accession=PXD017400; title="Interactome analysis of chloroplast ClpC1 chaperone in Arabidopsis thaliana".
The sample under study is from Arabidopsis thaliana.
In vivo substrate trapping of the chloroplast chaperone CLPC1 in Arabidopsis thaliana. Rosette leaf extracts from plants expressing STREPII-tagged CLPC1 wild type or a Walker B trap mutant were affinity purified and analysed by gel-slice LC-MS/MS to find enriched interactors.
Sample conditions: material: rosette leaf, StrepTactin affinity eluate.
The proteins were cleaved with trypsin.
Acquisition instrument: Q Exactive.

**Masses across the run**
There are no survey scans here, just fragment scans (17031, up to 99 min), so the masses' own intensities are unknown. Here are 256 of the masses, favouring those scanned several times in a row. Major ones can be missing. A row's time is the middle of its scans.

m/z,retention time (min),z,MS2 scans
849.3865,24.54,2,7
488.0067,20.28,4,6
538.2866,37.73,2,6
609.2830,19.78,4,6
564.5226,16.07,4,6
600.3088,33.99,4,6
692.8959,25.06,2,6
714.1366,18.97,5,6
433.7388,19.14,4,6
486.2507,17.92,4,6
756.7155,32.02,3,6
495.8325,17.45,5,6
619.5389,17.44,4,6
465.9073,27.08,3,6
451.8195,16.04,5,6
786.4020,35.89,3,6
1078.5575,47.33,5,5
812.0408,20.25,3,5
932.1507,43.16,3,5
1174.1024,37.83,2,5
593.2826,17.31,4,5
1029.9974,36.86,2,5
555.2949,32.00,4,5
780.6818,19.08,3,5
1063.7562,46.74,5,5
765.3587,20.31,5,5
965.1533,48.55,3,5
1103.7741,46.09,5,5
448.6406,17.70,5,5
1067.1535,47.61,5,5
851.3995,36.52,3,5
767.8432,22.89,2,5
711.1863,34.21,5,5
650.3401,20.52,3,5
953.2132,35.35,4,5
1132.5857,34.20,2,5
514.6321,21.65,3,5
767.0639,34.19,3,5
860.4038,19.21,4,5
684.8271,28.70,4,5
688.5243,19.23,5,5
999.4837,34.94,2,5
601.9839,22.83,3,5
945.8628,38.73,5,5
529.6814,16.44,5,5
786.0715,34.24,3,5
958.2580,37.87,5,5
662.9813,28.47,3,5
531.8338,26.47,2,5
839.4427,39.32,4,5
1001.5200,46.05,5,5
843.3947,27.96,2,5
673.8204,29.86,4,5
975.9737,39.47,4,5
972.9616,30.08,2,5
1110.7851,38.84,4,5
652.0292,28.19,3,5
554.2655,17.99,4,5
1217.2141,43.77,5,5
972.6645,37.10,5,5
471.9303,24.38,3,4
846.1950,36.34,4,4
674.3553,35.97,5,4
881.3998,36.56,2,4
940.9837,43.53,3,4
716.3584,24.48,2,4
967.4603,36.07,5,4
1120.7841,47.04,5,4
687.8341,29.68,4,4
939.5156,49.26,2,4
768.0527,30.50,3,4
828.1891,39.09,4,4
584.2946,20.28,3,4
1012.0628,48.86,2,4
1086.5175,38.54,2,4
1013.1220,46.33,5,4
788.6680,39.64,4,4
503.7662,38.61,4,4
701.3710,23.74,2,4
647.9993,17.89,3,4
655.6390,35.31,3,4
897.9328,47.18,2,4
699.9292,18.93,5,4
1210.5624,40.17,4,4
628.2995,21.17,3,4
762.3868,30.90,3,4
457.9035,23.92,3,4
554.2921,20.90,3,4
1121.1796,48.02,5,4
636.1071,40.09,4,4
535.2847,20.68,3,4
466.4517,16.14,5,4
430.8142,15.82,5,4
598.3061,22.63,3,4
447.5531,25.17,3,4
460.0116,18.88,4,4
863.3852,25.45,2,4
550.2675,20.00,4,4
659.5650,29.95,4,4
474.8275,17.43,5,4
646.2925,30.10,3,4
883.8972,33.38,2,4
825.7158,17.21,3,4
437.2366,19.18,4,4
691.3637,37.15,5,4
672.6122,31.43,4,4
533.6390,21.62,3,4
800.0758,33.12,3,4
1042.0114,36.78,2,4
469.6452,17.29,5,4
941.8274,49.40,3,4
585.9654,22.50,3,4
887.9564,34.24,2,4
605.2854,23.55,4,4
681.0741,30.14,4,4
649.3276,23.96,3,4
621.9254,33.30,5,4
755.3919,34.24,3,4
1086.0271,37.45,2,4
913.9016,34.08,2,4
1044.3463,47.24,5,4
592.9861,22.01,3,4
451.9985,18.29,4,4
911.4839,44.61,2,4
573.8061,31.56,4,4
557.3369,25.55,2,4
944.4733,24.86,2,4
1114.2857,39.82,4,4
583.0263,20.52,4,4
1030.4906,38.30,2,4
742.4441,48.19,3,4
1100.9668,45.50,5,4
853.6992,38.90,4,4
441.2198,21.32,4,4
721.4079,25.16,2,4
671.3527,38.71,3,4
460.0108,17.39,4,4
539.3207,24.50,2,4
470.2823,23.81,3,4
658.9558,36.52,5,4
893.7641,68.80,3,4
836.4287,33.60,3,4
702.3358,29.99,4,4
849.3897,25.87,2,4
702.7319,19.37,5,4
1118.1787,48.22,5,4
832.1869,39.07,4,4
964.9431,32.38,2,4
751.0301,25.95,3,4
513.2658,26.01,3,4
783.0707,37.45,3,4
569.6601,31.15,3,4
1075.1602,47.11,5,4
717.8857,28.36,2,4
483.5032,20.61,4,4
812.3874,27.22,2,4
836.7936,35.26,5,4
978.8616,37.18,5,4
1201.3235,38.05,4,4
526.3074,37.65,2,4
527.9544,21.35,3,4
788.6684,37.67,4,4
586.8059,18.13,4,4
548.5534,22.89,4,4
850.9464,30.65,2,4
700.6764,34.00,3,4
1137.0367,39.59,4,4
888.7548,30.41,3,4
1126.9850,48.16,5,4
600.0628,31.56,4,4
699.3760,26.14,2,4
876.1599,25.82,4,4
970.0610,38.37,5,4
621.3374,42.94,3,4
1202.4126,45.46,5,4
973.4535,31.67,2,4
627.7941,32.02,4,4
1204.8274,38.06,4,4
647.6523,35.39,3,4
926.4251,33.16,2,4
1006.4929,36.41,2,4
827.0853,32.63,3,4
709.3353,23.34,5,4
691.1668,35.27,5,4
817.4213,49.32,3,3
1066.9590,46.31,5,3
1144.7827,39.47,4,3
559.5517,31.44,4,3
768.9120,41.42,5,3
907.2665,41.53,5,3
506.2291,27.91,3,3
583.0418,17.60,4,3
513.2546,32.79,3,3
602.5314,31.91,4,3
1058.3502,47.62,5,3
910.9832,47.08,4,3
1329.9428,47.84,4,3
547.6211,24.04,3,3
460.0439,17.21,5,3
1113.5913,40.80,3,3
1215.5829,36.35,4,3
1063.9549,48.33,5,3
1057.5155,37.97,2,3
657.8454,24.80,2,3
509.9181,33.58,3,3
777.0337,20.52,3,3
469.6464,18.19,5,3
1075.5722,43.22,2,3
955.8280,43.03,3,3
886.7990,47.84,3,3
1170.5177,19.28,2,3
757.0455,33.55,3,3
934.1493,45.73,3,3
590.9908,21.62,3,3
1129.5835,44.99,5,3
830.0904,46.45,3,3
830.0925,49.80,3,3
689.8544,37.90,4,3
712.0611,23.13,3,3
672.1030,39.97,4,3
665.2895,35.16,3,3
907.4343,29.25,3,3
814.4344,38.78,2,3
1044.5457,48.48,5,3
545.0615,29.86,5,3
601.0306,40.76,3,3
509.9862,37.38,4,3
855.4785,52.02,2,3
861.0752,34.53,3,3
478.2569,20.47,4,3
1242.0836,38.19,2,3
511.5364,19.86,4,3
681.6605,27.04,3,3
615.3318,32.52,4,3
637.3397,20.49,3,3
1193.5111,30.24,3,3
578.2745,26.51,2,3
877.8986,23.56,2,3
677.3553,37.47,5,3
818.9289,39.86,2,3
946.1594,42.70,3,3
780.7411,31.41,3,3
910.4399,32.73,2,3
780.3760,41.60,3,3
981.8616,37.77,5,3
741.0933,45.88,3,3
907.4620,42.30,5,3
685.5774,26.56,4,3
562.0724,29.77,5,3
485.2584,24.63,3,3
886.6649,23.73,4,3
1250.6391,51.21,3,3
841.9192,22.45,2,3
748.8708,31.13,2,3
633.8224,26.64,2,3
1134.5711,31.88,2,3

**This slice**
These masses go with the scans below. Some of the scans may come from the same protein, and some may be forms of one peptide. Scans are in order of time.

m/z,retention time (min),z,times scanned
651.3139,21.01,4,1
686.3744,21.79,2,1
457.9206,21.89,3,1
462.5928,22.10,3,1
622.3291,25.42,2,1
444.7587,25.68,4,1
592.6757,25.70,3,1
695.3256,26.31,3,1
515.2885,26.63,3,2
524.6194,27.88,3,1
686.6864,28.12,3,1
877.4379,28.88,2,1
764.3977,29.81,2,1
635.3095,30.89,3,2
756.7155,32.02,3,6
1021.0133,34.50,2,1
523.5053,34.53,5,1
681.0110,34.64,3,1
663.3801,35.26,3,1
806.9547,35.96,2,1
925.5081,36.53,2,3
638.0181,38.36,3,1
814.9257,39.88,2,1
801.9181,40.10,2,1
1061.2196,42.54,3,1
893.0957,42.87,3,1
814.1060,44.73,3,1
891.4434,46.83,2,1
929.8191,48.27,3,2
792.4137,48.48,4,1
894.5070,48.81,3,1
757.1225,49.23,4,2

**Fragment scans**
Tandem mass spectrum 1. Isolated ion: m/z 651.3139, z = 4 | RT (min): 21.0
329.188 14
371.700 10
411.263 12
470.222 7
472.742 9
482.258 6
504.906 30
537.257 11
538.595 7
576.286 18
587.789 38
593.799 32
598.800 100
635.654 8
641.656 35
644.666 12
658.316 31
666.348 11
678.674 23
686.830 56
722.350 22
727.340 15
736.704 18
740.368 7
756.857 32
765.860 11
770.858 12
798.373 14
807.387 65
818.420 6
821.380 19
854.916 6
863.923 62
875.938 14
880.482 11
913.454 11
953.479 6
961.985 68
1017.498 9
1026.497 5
Labelled peaks: no assignments
Likeliest peptide: no peptide assigned

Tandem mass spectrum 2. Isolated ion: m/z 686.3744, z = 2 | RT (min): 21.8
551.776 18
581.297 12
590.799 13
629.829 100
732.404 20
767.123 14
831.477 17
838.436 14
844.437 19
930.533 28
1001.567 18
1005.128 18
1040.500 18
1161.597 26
Labelled peaks:
581.297 → y10++
629.829 → y11++
732.404 → y6
930.533 → y8
1001.567 → y9
1161.597 → y10
Likeliest peptide: IPC(+57.02)AVVSNLDRK (almost certain, 99%)

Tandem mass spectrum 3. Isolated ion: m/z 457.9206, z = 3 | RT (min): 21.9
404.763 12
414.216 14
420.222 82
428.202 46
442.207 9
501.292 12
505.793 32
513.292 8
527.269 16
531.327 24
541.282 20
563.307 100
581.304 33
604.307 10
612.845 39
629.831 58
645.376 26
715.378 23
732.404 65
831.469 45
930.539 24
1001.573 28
Same neutral mass as scan 2, in a different charge state and at about the same time. The peaks in common include scan 2's y6, y8, y9, y10++ and y11++.
Labelled peaks:
414.216 → a4
420.222 → y11+++
442.207 → b4
501.292 → y9++
527.269 → internal-PC(+57.02)AVV
531.327 → y4
541.282 → b5
581.304 → y10++
604.307 → b11-H2O++
629.831 → y11++
645.376 → y5
715.378 → y6-NH3
732.404 → y6
831.469 → y7
930.539 → y8
1001.573 → y9
Likeliest peptide: IPC(+57.02)AVVSNLDRK (almost certain, 99%)

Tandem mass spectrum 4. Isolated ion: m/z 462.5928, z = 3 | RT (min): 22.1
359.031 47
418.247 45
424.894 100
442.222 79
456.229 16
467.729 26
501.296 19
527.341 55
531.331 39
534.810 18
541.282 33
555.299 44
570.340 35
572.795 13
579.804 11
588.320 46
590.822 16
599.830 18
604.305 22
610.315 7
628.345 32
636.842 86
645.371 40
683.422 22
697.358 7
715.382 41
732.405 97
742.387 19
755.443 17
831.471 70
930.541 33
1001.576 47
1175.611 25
Against scan 3, this peptide measures about 14.02 Da heavier. The peaks in common include that scan's y4, y5, y6, y7, y8, y9 and y9++. Moved by the same mass, divided by the ion's charge: scan 3's b4 to 456.229, b5 to 555.299, y10++ to 588.320, y11++ to 636.842.
Labelled peaks:
418.247 → y3
456.229 → b4
501.296 → y9++
531.331 → y4
541.282 → internal-PC(+71.04)AVV
555.299 → b5
579.804 → y10-NH3++
588.320 → y10++
628.345 → y5-NH3
636.842 → y11++
645.371 → y5
715.382 → y6-NH3
732.405 → y6
831.471 → y7
930.541 → y8
1001.576 → y9
1175.611 → y10
Likeliest peptide: IPC(+71.04)AVVSNLDRK (highly likely, 90%)

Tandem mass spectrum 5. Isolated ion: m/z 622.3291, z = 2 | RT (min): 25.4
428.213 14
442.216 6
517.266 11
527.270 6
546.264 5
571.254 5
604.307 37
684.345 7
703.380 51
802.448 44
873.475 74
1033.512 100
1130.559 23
Compared with scan 2, the neutral mass is about 128.09 Da lighter. Moved by the same mass: scan 2's y6 to 604.307 (y5 here), y8 to 802.448 (y7 here), y9 to 873.475 (y8 here), y10 to 1033.512 (y9 here).
Labelled peaks:
442.216 → b4
517.266 → y4
527.270 → internal-PC(+57.02)AVV
604.307 → y5
703.380 → y6
802.448 → y7
873.475 → y8
1033.512 → y9
1130.559 → y10
Likeliest peptide: IPC(+57.02)AVVSNLDR (almost certain, 99%)

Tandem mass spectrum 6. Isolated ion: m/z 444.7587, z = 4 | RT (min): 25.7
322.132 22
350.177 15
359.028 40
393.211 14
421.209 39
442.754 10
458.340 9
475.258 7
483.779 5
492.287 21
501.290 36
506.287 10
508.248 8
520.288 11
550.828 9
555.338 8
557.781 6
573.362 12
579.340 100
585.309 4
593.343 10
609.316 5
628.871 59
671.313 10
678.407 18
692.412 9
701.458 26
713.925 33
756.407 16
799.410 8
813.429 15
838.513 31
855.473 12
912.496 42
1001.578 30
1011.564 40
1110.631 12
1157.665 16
Labelled peaks:
350.177 → b3
393.211 → a4
421.209 → b4
458.340 → y4
492.287 → y8-H2O++
501.290 → y8++
550.828 → y9++
573.362 → y5
579.340 → y10++
628.871 → y11++
678.407 → y12++
701.458 → y6
713.925 → y13++
838.513 → y7
1001.578 → y8
1157.665 → y10
Likeliest peptide: VSYAVVGVYHKDLVVK (almost certain, 99%)

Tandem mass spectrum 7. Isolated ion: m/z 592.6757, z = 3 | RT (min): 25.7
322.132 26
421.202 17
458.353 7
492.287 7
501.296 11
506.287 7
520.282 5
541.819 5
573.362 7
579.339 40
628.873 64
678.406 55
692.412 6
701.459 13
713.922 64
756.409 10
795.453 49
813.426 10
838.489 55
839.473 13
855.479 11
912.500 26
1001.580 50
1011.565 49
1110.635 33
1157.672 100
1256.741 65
Same neutral mass as scan 6, in a different charge state and at about the same time. Shared peaks include that scan's y6, y8, y8++, y10, y10++, y11++, y12++ and y13++.
Labelled peaks:
492.287 → y8-H2O++
501.296 → y8++
520.282 → b5
541.819 → y9-H2O++
573.362 → y5
579.339 → y10++
628.873 → y11++
678.406 → y12++
701.459 → y6
713.922 → y13++
795.453 → y14++
1001.580 → y8
1157.672 → y10
1256.741 → y11
Likeliest peptide: VSYAVVGVYHKDLVVK (almost certain, 99%)

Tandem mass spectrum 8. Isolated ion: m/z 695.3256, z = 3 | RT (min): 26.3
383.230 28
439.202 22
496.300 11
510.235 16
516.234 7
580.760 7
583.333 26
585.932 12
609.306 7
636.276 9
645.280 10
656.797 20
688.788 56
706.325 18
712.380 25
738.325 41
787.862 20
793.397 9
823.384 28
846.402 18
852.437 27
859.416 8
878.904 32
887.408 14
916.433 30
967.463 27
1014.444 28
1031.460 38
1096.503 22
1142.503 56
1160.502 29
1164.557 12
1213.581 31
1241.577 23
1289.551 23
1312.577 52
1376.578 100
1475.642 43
Labelled peaks:
439.202 → b3
496.300 → y4
510.235 → b4
516.234 → y9++
580.760 → y10++
583.333 → y5
609.306 → b5
636.276 → y11-H2O++
645.280 → y11++
656.797 → y12-CH4SO++
688.788 → y12++
706.325 → y13-CH4SO++
712.380 → y6
738.325 → y13++
787.862 → y14++
823.384 → y15++
852.437 → y8-CH4SO
859.416 → y7
878.904 → y16-NH3++
887.408 → y16++
916.433 → y8
967.463 → y9-CH4SO
1014.444 → y9-NH3
1031.460 → y9
1096.503 → y10-CH4SO
1142.503 → y10-H2O
1160.502 → y10
1289.551 → y11
1312.577 → y12-CH4SO
1376.578 → y12
1475.642 → y13
Likeliest peptide: YFQAVVSEEDGM(+15.99)ESIAHR (highly likely, 90%)

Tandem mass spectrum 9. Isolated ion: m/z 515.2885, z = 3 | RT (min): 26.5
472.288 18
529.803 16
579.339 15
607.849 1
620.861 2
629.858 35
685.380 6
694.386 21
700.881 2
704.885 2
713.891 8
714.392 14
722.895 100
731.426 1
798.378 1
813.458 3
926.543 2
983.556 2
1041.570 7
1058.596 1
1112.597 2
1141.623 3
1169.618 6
Labelled peaks:
472.288 → y8++
529.803 → y9++
579.339 → y10++
620.861 → y11-H2O++
629.858 → y11++
685.380 → b13++
694.386 → y12++
713.891 → y13-H2O++
714.392 → y6-NH3
722.895 → y13++
731.426 → y6
813.458 → y7-NH3
926.543 → y8-NH3
983.556 → b10
1041.570 → y9-NH3
1058.596 → y9
Likeliest peptide: VGETVDLVGLRETR (almost certain, 99%)

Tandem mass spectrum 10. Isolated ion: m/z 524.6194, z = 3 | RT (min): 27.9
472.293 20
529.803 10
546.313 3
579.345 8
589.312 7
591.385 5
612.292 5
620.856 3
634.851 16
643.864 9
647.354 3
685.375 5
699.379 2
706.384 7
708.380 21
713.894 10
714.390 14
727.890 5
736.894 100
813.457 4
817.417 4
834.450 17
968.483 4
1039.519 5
Compared with scan 9, the neutral mass is about 27.99 Da heavier. Recurring here: scan 9's y8++, y9++ and y10++. Shifted by that mass, divided by the ion's charge: scan 9's b13++ to 699.379, y11++ to 643.864, y12++ to 708.380, y13++ to 736.894.
Labelled peaks:
472.293 → y8++
529.803 → y9++
579.345 → y10++
634.851 → y11-H2O++
643.864 → y11++
699.379 → b13++
708.380 → y12++
714.390 → y6-NH3
727.890 → y13-H2O++
736.894 → y13++
813.457 → y7-NH3
Likeliest peptide: VGET(+27.99)VDLVGLRETR (highly likely, 90%)

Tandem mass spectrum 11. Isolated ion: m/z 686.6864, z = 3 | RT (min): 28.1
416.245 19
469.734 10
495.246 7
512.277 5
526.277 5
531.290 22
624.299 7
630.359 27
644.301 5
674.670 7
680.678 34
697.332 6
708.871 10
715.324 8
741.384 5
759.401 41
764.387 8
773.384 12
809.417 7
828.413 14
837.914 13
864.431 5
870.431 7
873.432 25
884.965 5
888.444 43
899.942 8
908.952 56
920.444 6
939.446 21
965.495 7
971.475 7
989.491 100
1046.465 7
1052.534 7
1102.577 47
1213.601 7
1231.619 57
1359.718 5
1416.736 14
Labelled peaks:
469.734 → b9-H2O++
495.246 → y8++
526.277 → b10-H2O++
531.290 → y4
624.299 → b6-H2O
630.359 → y5
680.678 → precursor-H2O+++
708.871 → y12++
741.384 → y6-H2O
759.401 → y6
764.387 → b14++
809.417 → b8-H2O
837.914 → y14++
864.431 → y15-H2O++
870.431 → y7-H2O
873.432 → y15++
888.444 → y7
899.942 → y16-H2O++
908.952 → y16++
939.446 → b9-NH3
965.495 → y17++
971.475 → y8-H2O
989.491 → y8
1052.534 → b10-NH3
1102.577 → y9
1213.601 → y10-H2O
1231.619 → y10
1359.718 → y11
1416.736 → y12
Likeliest peptide: QLAAEEGKEITEEVDIQR (almost certain, 99%)

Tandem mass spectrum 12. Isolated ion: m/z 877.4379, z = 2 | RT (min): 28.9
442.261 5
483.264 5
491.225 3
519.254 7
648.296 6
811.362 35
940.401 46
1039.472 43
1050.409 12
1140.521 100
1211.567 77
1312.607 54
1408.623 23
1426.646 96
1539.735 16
Labelled peaks:
519.254 → y4
648.296 → y5
811.362 → y6
940.401 → y7
1039.472 → y8
1140.521 → y9
1211.567 → y10
1312.607 → y11
1426.646 → y12
1539.735 → y13
Likeliest peptide: ITINTATVEYETENR (almost certain, 99%)

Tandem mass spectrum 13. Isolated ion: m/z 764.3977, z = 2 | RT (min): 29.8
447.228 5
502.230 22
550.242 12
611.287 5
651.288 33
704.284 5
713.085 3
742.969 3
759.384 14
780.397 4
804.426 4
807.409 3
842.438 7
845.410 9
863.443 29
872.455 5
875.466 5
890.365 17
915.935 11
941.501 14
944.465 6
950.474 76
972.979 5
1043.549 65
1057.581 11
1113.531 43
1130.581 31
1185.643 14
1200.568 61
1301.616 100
Labelled peaks:
550.242 → y4
651.288 → y5
863.443 → y7
950.474 → y8
1113.531 → y9
1200.568 → y10
1301.616 → y11
Likeliest peptide: LLTSYSVLTC(+57.02)SNR(+14.02) (highly likely, 85%); or none of these (less likely, 15%)

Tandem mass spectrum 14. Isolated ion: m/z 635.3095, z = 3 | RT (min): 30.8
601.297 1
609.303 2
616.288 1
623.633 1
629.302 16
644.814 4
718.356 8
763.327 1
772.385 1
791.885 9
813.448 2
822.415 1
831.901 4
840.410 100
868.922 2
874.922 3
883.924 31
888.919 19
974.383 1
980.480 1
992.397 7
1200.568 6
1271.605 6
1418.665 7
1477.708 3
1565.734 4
Labelled peaks:
609.303 → y9++
616.288 → b5
629.302 → precursor-H2O+++
644.814 → b11++
718.356 → b12++
791.885 → y12++
831.901 → y13-NH3++
840.410 → y13++
874.922 → y14-H2O++
883.924 → y14++
980.480 → y7-NH3
1200.568 → y9-NH3
1271.605 → b11-NH3
1418.665 → b12-NH3
1565.734 → y12-NH3
Likeliest peptide: HSPFFAGYRPQFYMR (almost certain, 99%)

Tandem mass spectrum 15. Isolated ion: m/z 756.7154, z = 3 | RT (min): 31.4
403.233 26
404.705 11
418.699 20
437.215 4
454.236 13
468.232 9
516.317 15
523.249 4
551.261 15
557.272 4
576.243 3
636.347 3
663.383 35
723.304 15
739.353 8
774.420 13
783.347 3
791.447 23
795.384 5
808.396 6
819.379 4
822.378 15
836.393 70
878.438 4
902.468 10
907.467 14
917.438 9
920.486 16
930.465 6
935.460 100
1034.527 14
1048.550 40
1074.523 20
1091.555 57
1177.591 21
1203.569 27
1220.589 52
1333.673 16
Labelled peaks:
468.232 → b7++
917.438 → b7-H2O
935.460 → b7
1048.550 → y9
1074.523 → b8-NH3
1091.555 → b8
1177.591 → y10
1203.569 → b9-NH3
1220.589 → b9
1333.673 → y11
Likeliest peptide: LHHLHHC(+57.02)RENQC(+57.02)TSVLVK (about even, 60%); or none of these (about even, 40%)

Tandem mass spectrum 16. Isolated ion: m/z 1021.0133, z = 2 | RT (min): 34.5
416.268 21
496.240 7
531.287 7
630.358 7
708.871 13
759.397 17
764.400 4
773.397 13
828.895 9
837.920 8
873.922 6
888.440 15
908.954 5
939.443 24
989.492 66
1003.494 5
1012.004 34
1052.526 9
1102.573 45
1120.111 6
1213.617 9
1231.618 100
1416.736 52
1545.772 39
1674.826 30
Relative to scan 11, the neutral mass is about 17.03 Da lighter. The peaks in common include that scan's y7, y8, y9, y10, y12, y12++, y14++ and y16++.
Labelled peaks:
416.268 → y3
496.240 → b5
531.287 → y4
630.358 → y5
708.871 → y12++
759.397 → y6
764.400 → y13-H2O++
773.397 → y13++
828.895 → y14-H2O++
837.920 → y14++
888.440 → y7
908.954 → y16++
939.443 → b9
989.492 → y8
1012.004 → precursor-H2O++
1052.526 → b10
1102.573 → y9
1213.617 → y10-H2O
1231.618 → y10
1416.736 → y12
1545.772 → y13
1674.826 → y14
Likeliest peptide: (-17.03)-QLAAEEGKEITEEVDIQR (almost certain, 99%)

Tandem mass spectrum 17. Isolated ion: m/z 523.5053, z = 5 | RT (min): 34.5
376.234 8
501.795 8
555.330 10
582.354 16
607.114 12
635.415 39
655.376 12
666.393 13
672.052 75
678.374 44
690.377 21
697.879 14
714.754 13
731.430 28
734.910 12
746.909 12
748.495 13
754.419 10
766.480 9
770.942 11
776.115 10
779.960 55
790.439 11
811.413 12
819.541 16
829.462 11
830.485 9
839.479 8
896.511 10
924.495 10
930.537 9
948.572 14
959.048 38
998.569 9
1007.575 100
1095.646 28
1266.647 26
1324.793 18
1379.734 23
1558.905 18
Labelled peaks:
635.415 → y5
672.052 → y18+++
714.754 → y19+++
731.430 → y12++
748.495 → y6
770.942 → y13-H2O++
779.960 → y13++
819.541 → y7
830.485 → y14++
924.495 → b18-H2O++
930.537 → y16++
948.572 → y8
959.048 → y17++
998.569 → y18-H2O++
1007.575 → y18++
1095.646 → y9
1324.793 → y11
1558.905 → y13
Likeliest peptide: GMVLAKPGSITPHTKFEAIIYVLK (almost certain, 99%)

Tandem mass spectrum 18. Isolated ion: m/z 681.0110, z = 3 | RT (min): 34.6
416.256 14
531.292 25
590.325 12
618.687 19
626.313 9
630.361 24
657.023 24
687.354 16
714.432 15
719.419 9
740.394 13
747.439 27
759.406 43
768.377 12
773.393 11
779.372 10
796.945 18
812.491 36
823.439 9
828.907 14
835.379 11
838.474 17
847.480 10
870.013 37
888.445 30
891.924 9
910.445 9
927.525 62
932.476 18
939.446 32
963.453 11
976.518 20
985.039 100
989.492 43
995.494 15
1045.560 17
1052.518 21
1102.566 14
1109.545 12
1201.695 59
Same neutral mass as scan 16, in a different charge state and at about the same time. Recurring here: that scan's b10, y4, y5, y6, y7, y8, y9 and y13++.
Labelled peaks:
416.256 → y3
531.292 → y4
630.361 → y5
759.406 → y6
773.393 → y13++
828.907 → y14-H2O++
888.445 → y7
939.446 → b9
989.492 → y8
1052.518 → b10
1102.566 → y9
Likeliest peptide: (-17.03)-QLAAEEGKEITEEVDIQR (highly likely, 90%)

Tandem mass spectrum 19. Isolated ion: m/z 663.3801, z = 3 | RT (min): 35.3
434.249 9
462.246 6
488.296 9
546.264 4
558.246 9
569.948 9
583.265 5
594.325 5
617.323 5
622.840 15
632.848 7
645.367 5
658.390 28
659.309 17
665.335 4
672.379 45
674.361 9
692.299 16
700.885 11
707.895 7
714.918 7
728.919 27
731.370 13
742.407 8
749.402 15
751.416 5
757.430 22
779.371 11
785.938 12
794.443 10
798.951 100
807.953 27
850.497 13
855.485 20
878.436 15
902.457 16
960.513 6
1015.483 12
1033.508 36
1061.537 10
Labelled peaks:
488.296 → b4
594.325 → b12++
622.840 → b13++
672.379 → b14++
674.361 → b6
728.919 → b15++
731.370 → b7
742.407 → y16-NH3++
757.430 → b16++
798.951 → b17-H2O++
807.953 → b17++
855.485 → b18-H2O++
960.513 → b9
Likeliest peptide: FAIREGGKTVGAGVIGTILE (almost certain, 99%)

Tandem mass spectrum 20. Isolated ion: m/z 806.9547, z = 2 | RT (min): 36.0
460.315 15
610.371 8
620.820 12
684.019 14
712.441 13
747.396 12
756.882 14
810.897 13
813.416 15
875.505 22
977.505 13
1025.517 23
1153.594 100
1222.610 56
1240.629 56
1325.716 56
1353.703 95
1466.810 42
Labelled peaks:
460.315 → y4
620.820 → b10++
712.441 → b6
875.505 → b7
1153.594 → b9
1222.610 → b10-H2O
1240.629 → b10
1325.716 → y11-H2O
1353.703 → b11
1466.810 → b12
Likeliest peptide: LRLSEIYYDSLLK (almost certain, 99%)

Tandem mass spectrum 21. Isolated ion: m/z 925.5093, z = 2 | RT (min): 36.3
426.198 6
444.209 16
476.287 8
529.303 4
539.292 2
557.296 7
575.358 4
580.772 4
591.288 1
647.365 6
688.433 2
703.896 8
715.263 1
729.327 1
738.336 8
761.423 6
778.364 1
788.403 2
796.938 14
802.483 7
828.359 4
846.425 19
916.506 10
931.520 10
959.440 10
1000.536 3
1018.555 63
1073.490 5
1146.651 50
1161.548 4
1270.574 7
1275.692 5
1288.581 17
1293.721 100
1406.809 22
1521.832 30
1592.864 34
Labelled peaks:
426.198 → b5-H2O
444.209 → b5
476.287 → y4
529.303 → a6
539.292 → b6-H2O
557.296 → b6
575.358 → y5
647.365 → y11++
688.433 → y6
703.896 → y12++
761.423 → y13++
796.938 → y14++
802.483 → y7
916.506 → precursor-H2O++
931.520 → y8
1000.536 → y9-H2O
1018.555 → y9
1146.651 → y10
1275.692 → y11-H2O
1293.721 → y11
1406.809 → y12
1521.832 → y13
1592.864 → y14
Likeliest peptide: SAVADIFKSENLVTLSR (almost certain, 99%)

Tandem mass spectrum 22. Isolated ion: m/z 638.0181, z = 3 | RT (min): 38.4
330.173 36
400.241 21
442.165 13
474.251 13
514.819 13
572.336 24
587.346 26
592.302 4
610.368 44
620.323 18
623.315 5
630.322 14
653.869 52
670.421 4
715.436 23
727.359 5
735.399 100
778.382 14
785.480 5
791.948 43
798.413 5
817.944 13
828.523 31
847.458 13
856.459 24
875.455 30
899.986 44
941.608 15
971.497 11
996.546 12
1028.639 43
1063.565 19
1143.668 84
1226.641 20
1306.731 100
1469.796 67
Labelled peaks:
442.165 → internal-YYD
474.251 → y4
514.819 → y9++
572.336 → y10++
587.346 → y5
653.869 → y11++
715.436 → y6
735.399 → y12++
791.948 → y13++
828.523 → y7
847.458 → y14-H2O++
856.459 → y14++
899.986 → y15++
941.608 → y8
1028.639 → y9
1143.668 → y10
1306.731 → y11
1469.796 → y12
Likeliest peptide: LSEIYYDSLLKLTEPK (almost certain, 99%)

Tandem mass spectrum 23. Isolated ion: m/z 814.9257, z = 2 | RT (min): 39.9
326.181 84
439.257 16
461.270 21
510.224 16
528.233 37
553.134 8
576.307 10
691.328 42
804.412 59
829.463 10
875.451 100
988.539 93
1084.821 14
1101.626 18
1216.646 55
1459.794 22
Labelled peaks:
528.233 → b4
875.451 → y8
988.539 → y9
1101.626 → y10
Likeliest peptide: M(+15.99)DKHIIDGRTVEAK (about even, 60%); or none of these (about even, 40%)

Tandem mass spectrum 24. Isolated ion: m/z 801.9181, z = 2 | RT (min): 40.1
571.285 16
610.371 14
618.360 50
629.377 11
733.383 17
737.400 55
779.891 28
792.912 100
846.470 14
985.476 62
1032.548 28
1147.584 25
Labelled peaks:
571.285 → b5
618.360 → y6
733.383 → y7
737.400 → y13++
792.912 → precursor-H2O++
846.470 → y8
985.476 → b8
1032.548 → y9
1147.584 → y10
Likeliest peptide: EGLRDWLDAVTTAR (highly likely, 90%)

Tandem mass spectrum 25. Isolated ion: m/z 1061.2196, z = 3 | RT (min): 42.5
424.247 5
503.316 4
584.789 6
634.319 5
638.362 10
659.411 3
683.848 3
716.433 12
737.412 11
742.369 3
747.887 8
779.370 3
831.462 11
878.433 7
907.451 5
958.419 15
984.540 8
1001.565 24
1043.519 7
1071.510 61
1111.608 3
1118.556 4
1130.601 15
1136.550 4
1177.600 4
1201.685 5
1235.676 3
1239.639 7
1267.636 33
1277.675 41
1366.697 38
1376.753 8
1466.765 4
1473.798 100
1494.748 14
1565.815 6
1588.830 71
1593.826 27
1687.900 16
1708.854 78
Labelled peaks:
503.316 → y5
584.789 → b11++
634.319 → b12++
659.411 → y7
683.848 → b13++
716.433 → y8
737.412 → y15++
747.887 → b14++
831.462 → y9
958.419 → b9
984.540 → y11-NH3
1001.565 → y11
1043.519 → a10
1071.510 → b10
1130.601 → y12
1239.639 → a12
1267.636 → b12
1277.675 → y13
1366.697 → b13
1376.753 → y14
1466.765 → a14
1473.798 → y15
1494.748 → b14
1588.830 → y16
1593.826 → b15
1687.900 → y17
1708.854 → b16
Likeliest peptide: DQSPGTRSEIPVVQVDPVFEGLDGGVGSLVK (almost certain, 99%)

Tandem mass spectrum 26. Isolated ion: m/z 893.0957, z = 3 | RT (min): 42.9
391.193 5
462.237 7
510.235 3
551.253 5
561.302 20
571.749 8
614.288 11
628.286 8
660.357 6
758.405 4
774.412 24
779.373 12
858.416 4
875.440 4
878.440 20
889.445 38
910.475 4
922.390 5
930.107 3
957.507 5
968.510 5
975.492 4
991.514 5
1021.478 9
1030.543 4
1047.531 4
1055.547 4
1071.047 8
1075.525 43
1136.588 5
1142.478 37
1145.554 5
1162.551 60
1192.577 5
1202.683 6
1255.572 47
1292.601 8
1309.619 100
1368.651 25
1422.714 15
Labelled peaks:
391.193 → y3
462.237 → y4
510.235 → b4
561.302 → y5
571.749 → b10++
628.286 → b11++
660.357 → y6
774.412 → y7
878.440 → y15++
889.445 → y8
922.390 → b8
1075.525 → y9
1142.478 → b10
1162.551 → y10
1255.572 → b11
1292.601 → y11-NH3
1309.619 → y11
1368.651 → b12
1422.714 → y12
Likeliest peptide: YAM(+15.99)KPDEAYGLIFSWDNVVADTR (almost certain, 99%)

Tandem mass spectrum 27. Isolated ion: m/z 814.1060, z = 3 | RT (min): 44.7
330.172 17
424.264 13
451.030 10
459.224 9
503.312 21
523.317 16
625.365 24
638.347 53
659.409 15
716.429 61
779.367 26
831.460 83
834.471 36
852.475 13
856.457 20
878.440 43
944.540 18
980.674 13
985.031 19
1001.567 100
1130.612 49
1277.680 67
Compared with scan 25, the neutral mass is about 741.34 Da lighter. Shared peaks include scan 25's y5, y7, y8, y9, y11, y12 and y13. Moved by the same mass: that scan's b10 to 330.172 (b3 here), b13 to 625.365 (b6 here), b15 to 852.475 (b8 here).
Labelled peaks:
330.172 → b3
459.224 → internal-DPVF
503.312 → y5
625.365 → b6
659.409 → y7
716.429 → y8
831.460 → y9
834.471 → b8-H2O
852.475 → b8
944.540 → y10
1001.567 → y11
1130.612 → y12
1277.680 → y13
Likeliest peptide: SEIPVVQVDPVFEGLDGGVGSLVK (highly likely, 90%)

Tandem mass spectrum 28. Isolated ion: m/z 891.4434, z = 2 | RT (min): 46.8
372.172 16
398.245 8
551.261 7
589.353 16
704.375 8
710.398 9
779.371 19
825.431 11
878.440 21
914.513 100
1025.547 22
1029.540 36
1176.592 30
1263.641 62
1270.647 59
Labelled peaks:
589.353 → y5
704.375 → y6
914.513 → y8
1029.540 → y9
1263.641 → y11
Likeliest peptide: IEEFSFDPLDFGIPR (almost certain, 99%)

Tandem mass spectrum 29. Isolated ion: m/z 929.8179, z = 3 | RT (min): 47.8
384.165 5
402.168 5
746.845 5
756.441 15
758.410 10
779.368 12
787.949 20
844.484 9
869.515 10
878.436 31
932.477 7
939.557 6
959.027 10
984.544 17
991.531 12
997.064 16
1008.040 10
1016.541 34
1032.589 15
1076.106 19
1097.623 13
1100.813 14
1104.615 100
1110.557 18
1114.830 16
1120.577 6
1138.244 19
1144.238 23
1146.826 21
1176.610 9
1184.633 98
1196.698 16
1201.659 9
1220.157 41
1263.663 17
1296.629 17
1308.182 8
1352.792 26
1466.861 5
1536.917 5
Labelled peaks:
402.168 → b5-H2O
756.441 → y7
869.515 → y8
939.557 → y18++
984.544 → y9
997.064 → y19++
1032.589 → y20++
1076.106 → y21++
1097.623 → y10
1104.615 → y22++
1184.633 → y23++
1196.698 → y11
1220.157 → y24++
1263.663 → y25++
1352.792 → y13
1536.917 → y15
Likeliest peptide: SSSSAC(+57.02)GSADVLEALGVVLDLGPEGIKR (almost certain, 99%)

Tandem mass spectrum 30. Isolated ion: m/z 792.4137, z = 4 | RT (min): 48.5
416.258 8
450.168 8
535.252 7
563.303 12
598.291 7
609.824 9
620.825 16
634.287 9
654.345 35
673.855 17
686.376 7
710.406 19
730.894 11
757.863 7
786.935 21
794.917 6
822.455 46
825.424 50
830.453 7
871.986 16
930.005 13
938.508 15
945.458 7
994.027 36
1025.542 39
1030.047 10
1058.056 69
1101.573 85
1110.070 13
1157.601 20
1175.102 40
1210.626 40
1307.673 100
Labelled peaks:
450.168 → b4
634.287 → b6
673.855 → y11++
786.935 → y13++
822.455 → y14++
871.986 → y15++
994.027 → y17++
1058.056 → y19++
1101.573 → y20++
1175.102 → y21++
1210.626 → y22++
Likeliest peptide: YGNDIAIAFSGAEDVALIEYAHLTGRPFR (highly likely, 90%)
Another precursor seems to contribute: TDKIKDEDIVTLVDQFPGQSIDFFGALR [z=4] - y6 710.406, y7 825.424, y8 938.508, b8 945.458, y9 1025.542, y12 1307.673

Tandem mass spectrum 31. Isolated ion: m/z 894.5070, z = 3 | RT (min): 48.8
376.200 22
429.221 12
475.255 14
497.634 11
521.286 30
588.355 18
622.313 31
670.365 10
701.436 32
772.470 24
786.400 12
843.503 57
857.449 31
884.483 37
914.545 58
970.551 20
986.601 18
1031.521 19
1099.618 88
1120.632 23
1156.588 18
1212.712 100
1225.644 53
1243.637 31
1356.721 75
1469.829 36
Labelled peaks:
376.200 → y3
429.221 → b9++
475.255 → y4
521.286 → b11++
588.355 → y5
622.313 → b13++
701.436 → y6
772.470 → y7
786.400 → b8
843.503 → y8
857.449 → b9
884.483 → b18++
914.545 → y9
970.551 → b10
1099.618 → y11
1156.588 → b12
1212.712 → y12
1243.637 → b13
1356.721 → b14
Likeliest peptide: RVLSGESGAIADSLILNAAAALLVSNR (almost certain, 99%)

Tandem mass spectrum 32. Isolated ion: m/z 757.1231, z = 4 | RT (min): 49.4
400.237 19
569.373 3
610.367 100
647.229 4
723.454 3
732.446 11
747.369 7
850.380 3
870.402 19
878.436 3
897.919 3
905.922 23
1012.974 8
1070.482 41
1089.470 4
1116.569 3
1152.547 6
Labelled peaks:
610.367 → y5
723.454 → y6
747.369 → b12++
870.402 → b14++
905.922 → b15++
1012.974 → b17++
1070.482 → b18++
1116.569 → y9
Likeliest peptide: GDNKW(+31.99)VDKIYELMDAVDDYIPIPQR (less likely, 35%); or none of these (more likely than not, 65%)

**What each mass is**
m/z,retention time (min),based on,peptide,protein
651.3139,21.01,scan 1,unknown,-
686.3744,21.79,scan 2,IPC(+57.02)AVVSNLDRK,Haloacid dehalogenase-like hydrolase superfamily protein (A0A097PQ70)
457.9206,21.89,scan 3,IPC(+57.02)AVVSNLDRK,Haloacid dehalogenase-like hydrolase superfamily protein (A0A097PQ70)
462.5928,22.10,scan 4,IPC(+71.04)AVVSNLDRK,Haloacid dehalogenase-like hydrolase superfamily protein (A0A097PQ70)
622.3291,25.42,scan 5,IPC(+57.02)AVVSNLDR,Haloacid dehalogenase-like hydrolase superfamily protein (A0A097PQ70)
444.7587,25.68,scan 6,VSYAVVGVYHKDLVVK,PAT1
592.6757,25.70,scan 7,VSYAVVGVYHKDLVVK,PAT1
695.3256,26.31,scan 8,YFQAVVSEEDGM(+15.99)ESIAHR,Haloacid dehalogenase-like hydrolase superfamily protein (A0A097PQ70)
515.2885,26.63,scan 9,VGETVDLVGLRETR,TUFA
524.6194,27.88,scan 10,VGET(+27.99)VDLVGLRETR,TUFA
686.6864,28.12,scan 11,QLAAEEGKEITEEVDIQR,Haloacid dehalogenase-like hydrolase superfamily protein (A0A097PQ70)
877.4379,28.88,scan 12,ITINTATVEYETENR,TUFA
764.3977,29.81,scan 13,LLTSYSVLTC(+57.02)SNR(+14.02),OMT1
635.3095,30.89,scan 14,HSPFFAGYRPQFYMR,TUFA
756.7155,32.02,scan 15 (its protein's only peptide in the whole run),LHHLHHC(+57.02)RENQC(+57.02)TSVLVK (uncertain),"hypothetical protein (A0A7G2EU65), if the peptide is right (rests on one peptide)"
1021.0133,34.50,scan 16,(-17.03)-QLAAEEGKEITEEVDIQR,Haloacid dehalogenase-like hydrolase superfamily protein (A0A097PQ70)
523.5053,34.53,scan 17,GMVLAKPGSITPHTKFEAIIYVLK,TUFA
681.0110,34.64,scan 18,(-17.03)-QLAAEEGKEITEEVDIQR,Haloacid dehalogenase-like hydrolase superfamily protein (A0A097PQ70)
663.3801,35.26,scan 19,FAIREGGKTVGAGVIGTILE,TUFA
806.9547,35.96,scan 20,LRLSEIYYDSLLK,Haloacid dehalogenase-like hydrolase superfamily protein (A0A097PQ70)
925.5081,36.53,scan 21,SAVADIFKSENLVTLSR,APR1
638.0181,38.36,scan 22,LSEIYYDSLLKLTEPK,Haloacid dehalogenase-like hydrolase superfamily protein (A0A097PQ70)
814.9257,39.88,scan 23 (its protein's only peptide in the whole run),M(+15.99)DKHIIDGRTVEAK (uncertain),"HnRNP-like protein (Q9SU99), if the peptide is right (rests on one peptide)"
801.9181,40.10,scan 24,EGLRDWLDAVTTAR,Haloacid dehalogenase-like hydrolase superfamily protein (A0A097PQ70)
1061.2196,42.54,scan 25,DQSPGTRSEIPVVQVDPVFEGLDGGVGSLVK,APR1 (or a close relative)
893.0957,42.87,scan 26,YAM(+15.99)KPDEAYGLIFSWDNVVADTR,Haloacid dehalogenase-like hydrolase superfamily protein (A0A097PQ70)
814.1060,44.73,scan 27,SEIPVVQVDPVFEGLDGGVGSLVK,APR1 (or a close relative)
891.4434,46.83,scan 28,IEEFSFDPLDFGIPR,PAT1
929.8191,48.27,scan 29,SSSSAC(+57.02)GSADVLEALGVVLDLGPEGIKR,PAT1
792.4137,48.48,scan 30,YGNDIAIAFSGAEDVALIEYAHLTGRPFR,APR1
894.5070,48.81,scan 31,RVLSGESGAIADSLILNAAAALLVSNR,PAT1
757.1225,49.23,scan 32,GDNKW(+31.99)VDKIYELMDAVDDYIPIPQR (only a guess),"TUFA, if the peptide is right"

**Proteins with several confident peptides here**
- Scans 2, 3, 4, 5, 8, 11, 16, 18, 20, 22, 24 and 26: 8 peptides of Haloacid dehalogenase-like hydrolase superfamily protein (A0A097PQ70). These scans cover residues 47-69, 78-95, 124-167 and 181-198 of its 296 residues.
- Scans 6, 7, 28, 29 and 31: 4 peptides of Anthranilate phosphoribosyltransferase, chloroplastic (PAT1, Q02166). These scans cover residues 217-244, 291-306, 346-360 and 380-406 of its 444 residues.
- Scans 9, 10, 12, 14, 17 and 19: 5 peptides of Elongation factor Tu, chloroplastic (TUFA, P17745). These scans cover residues 128-142, 316-329, 367-390, 397-411 and 457-476 of its 476 residues. Scan 32 may belong here too.
- Scans 21, 25, 27 and 30: 4 peptides of 5'-adenylylsulfate reductase 1, chloroplastic (APR1, P92979). These scans cover residues 116-144, 228-258 and 344-360 of its 465 residues. 2 of the peptides could also come from a close relative.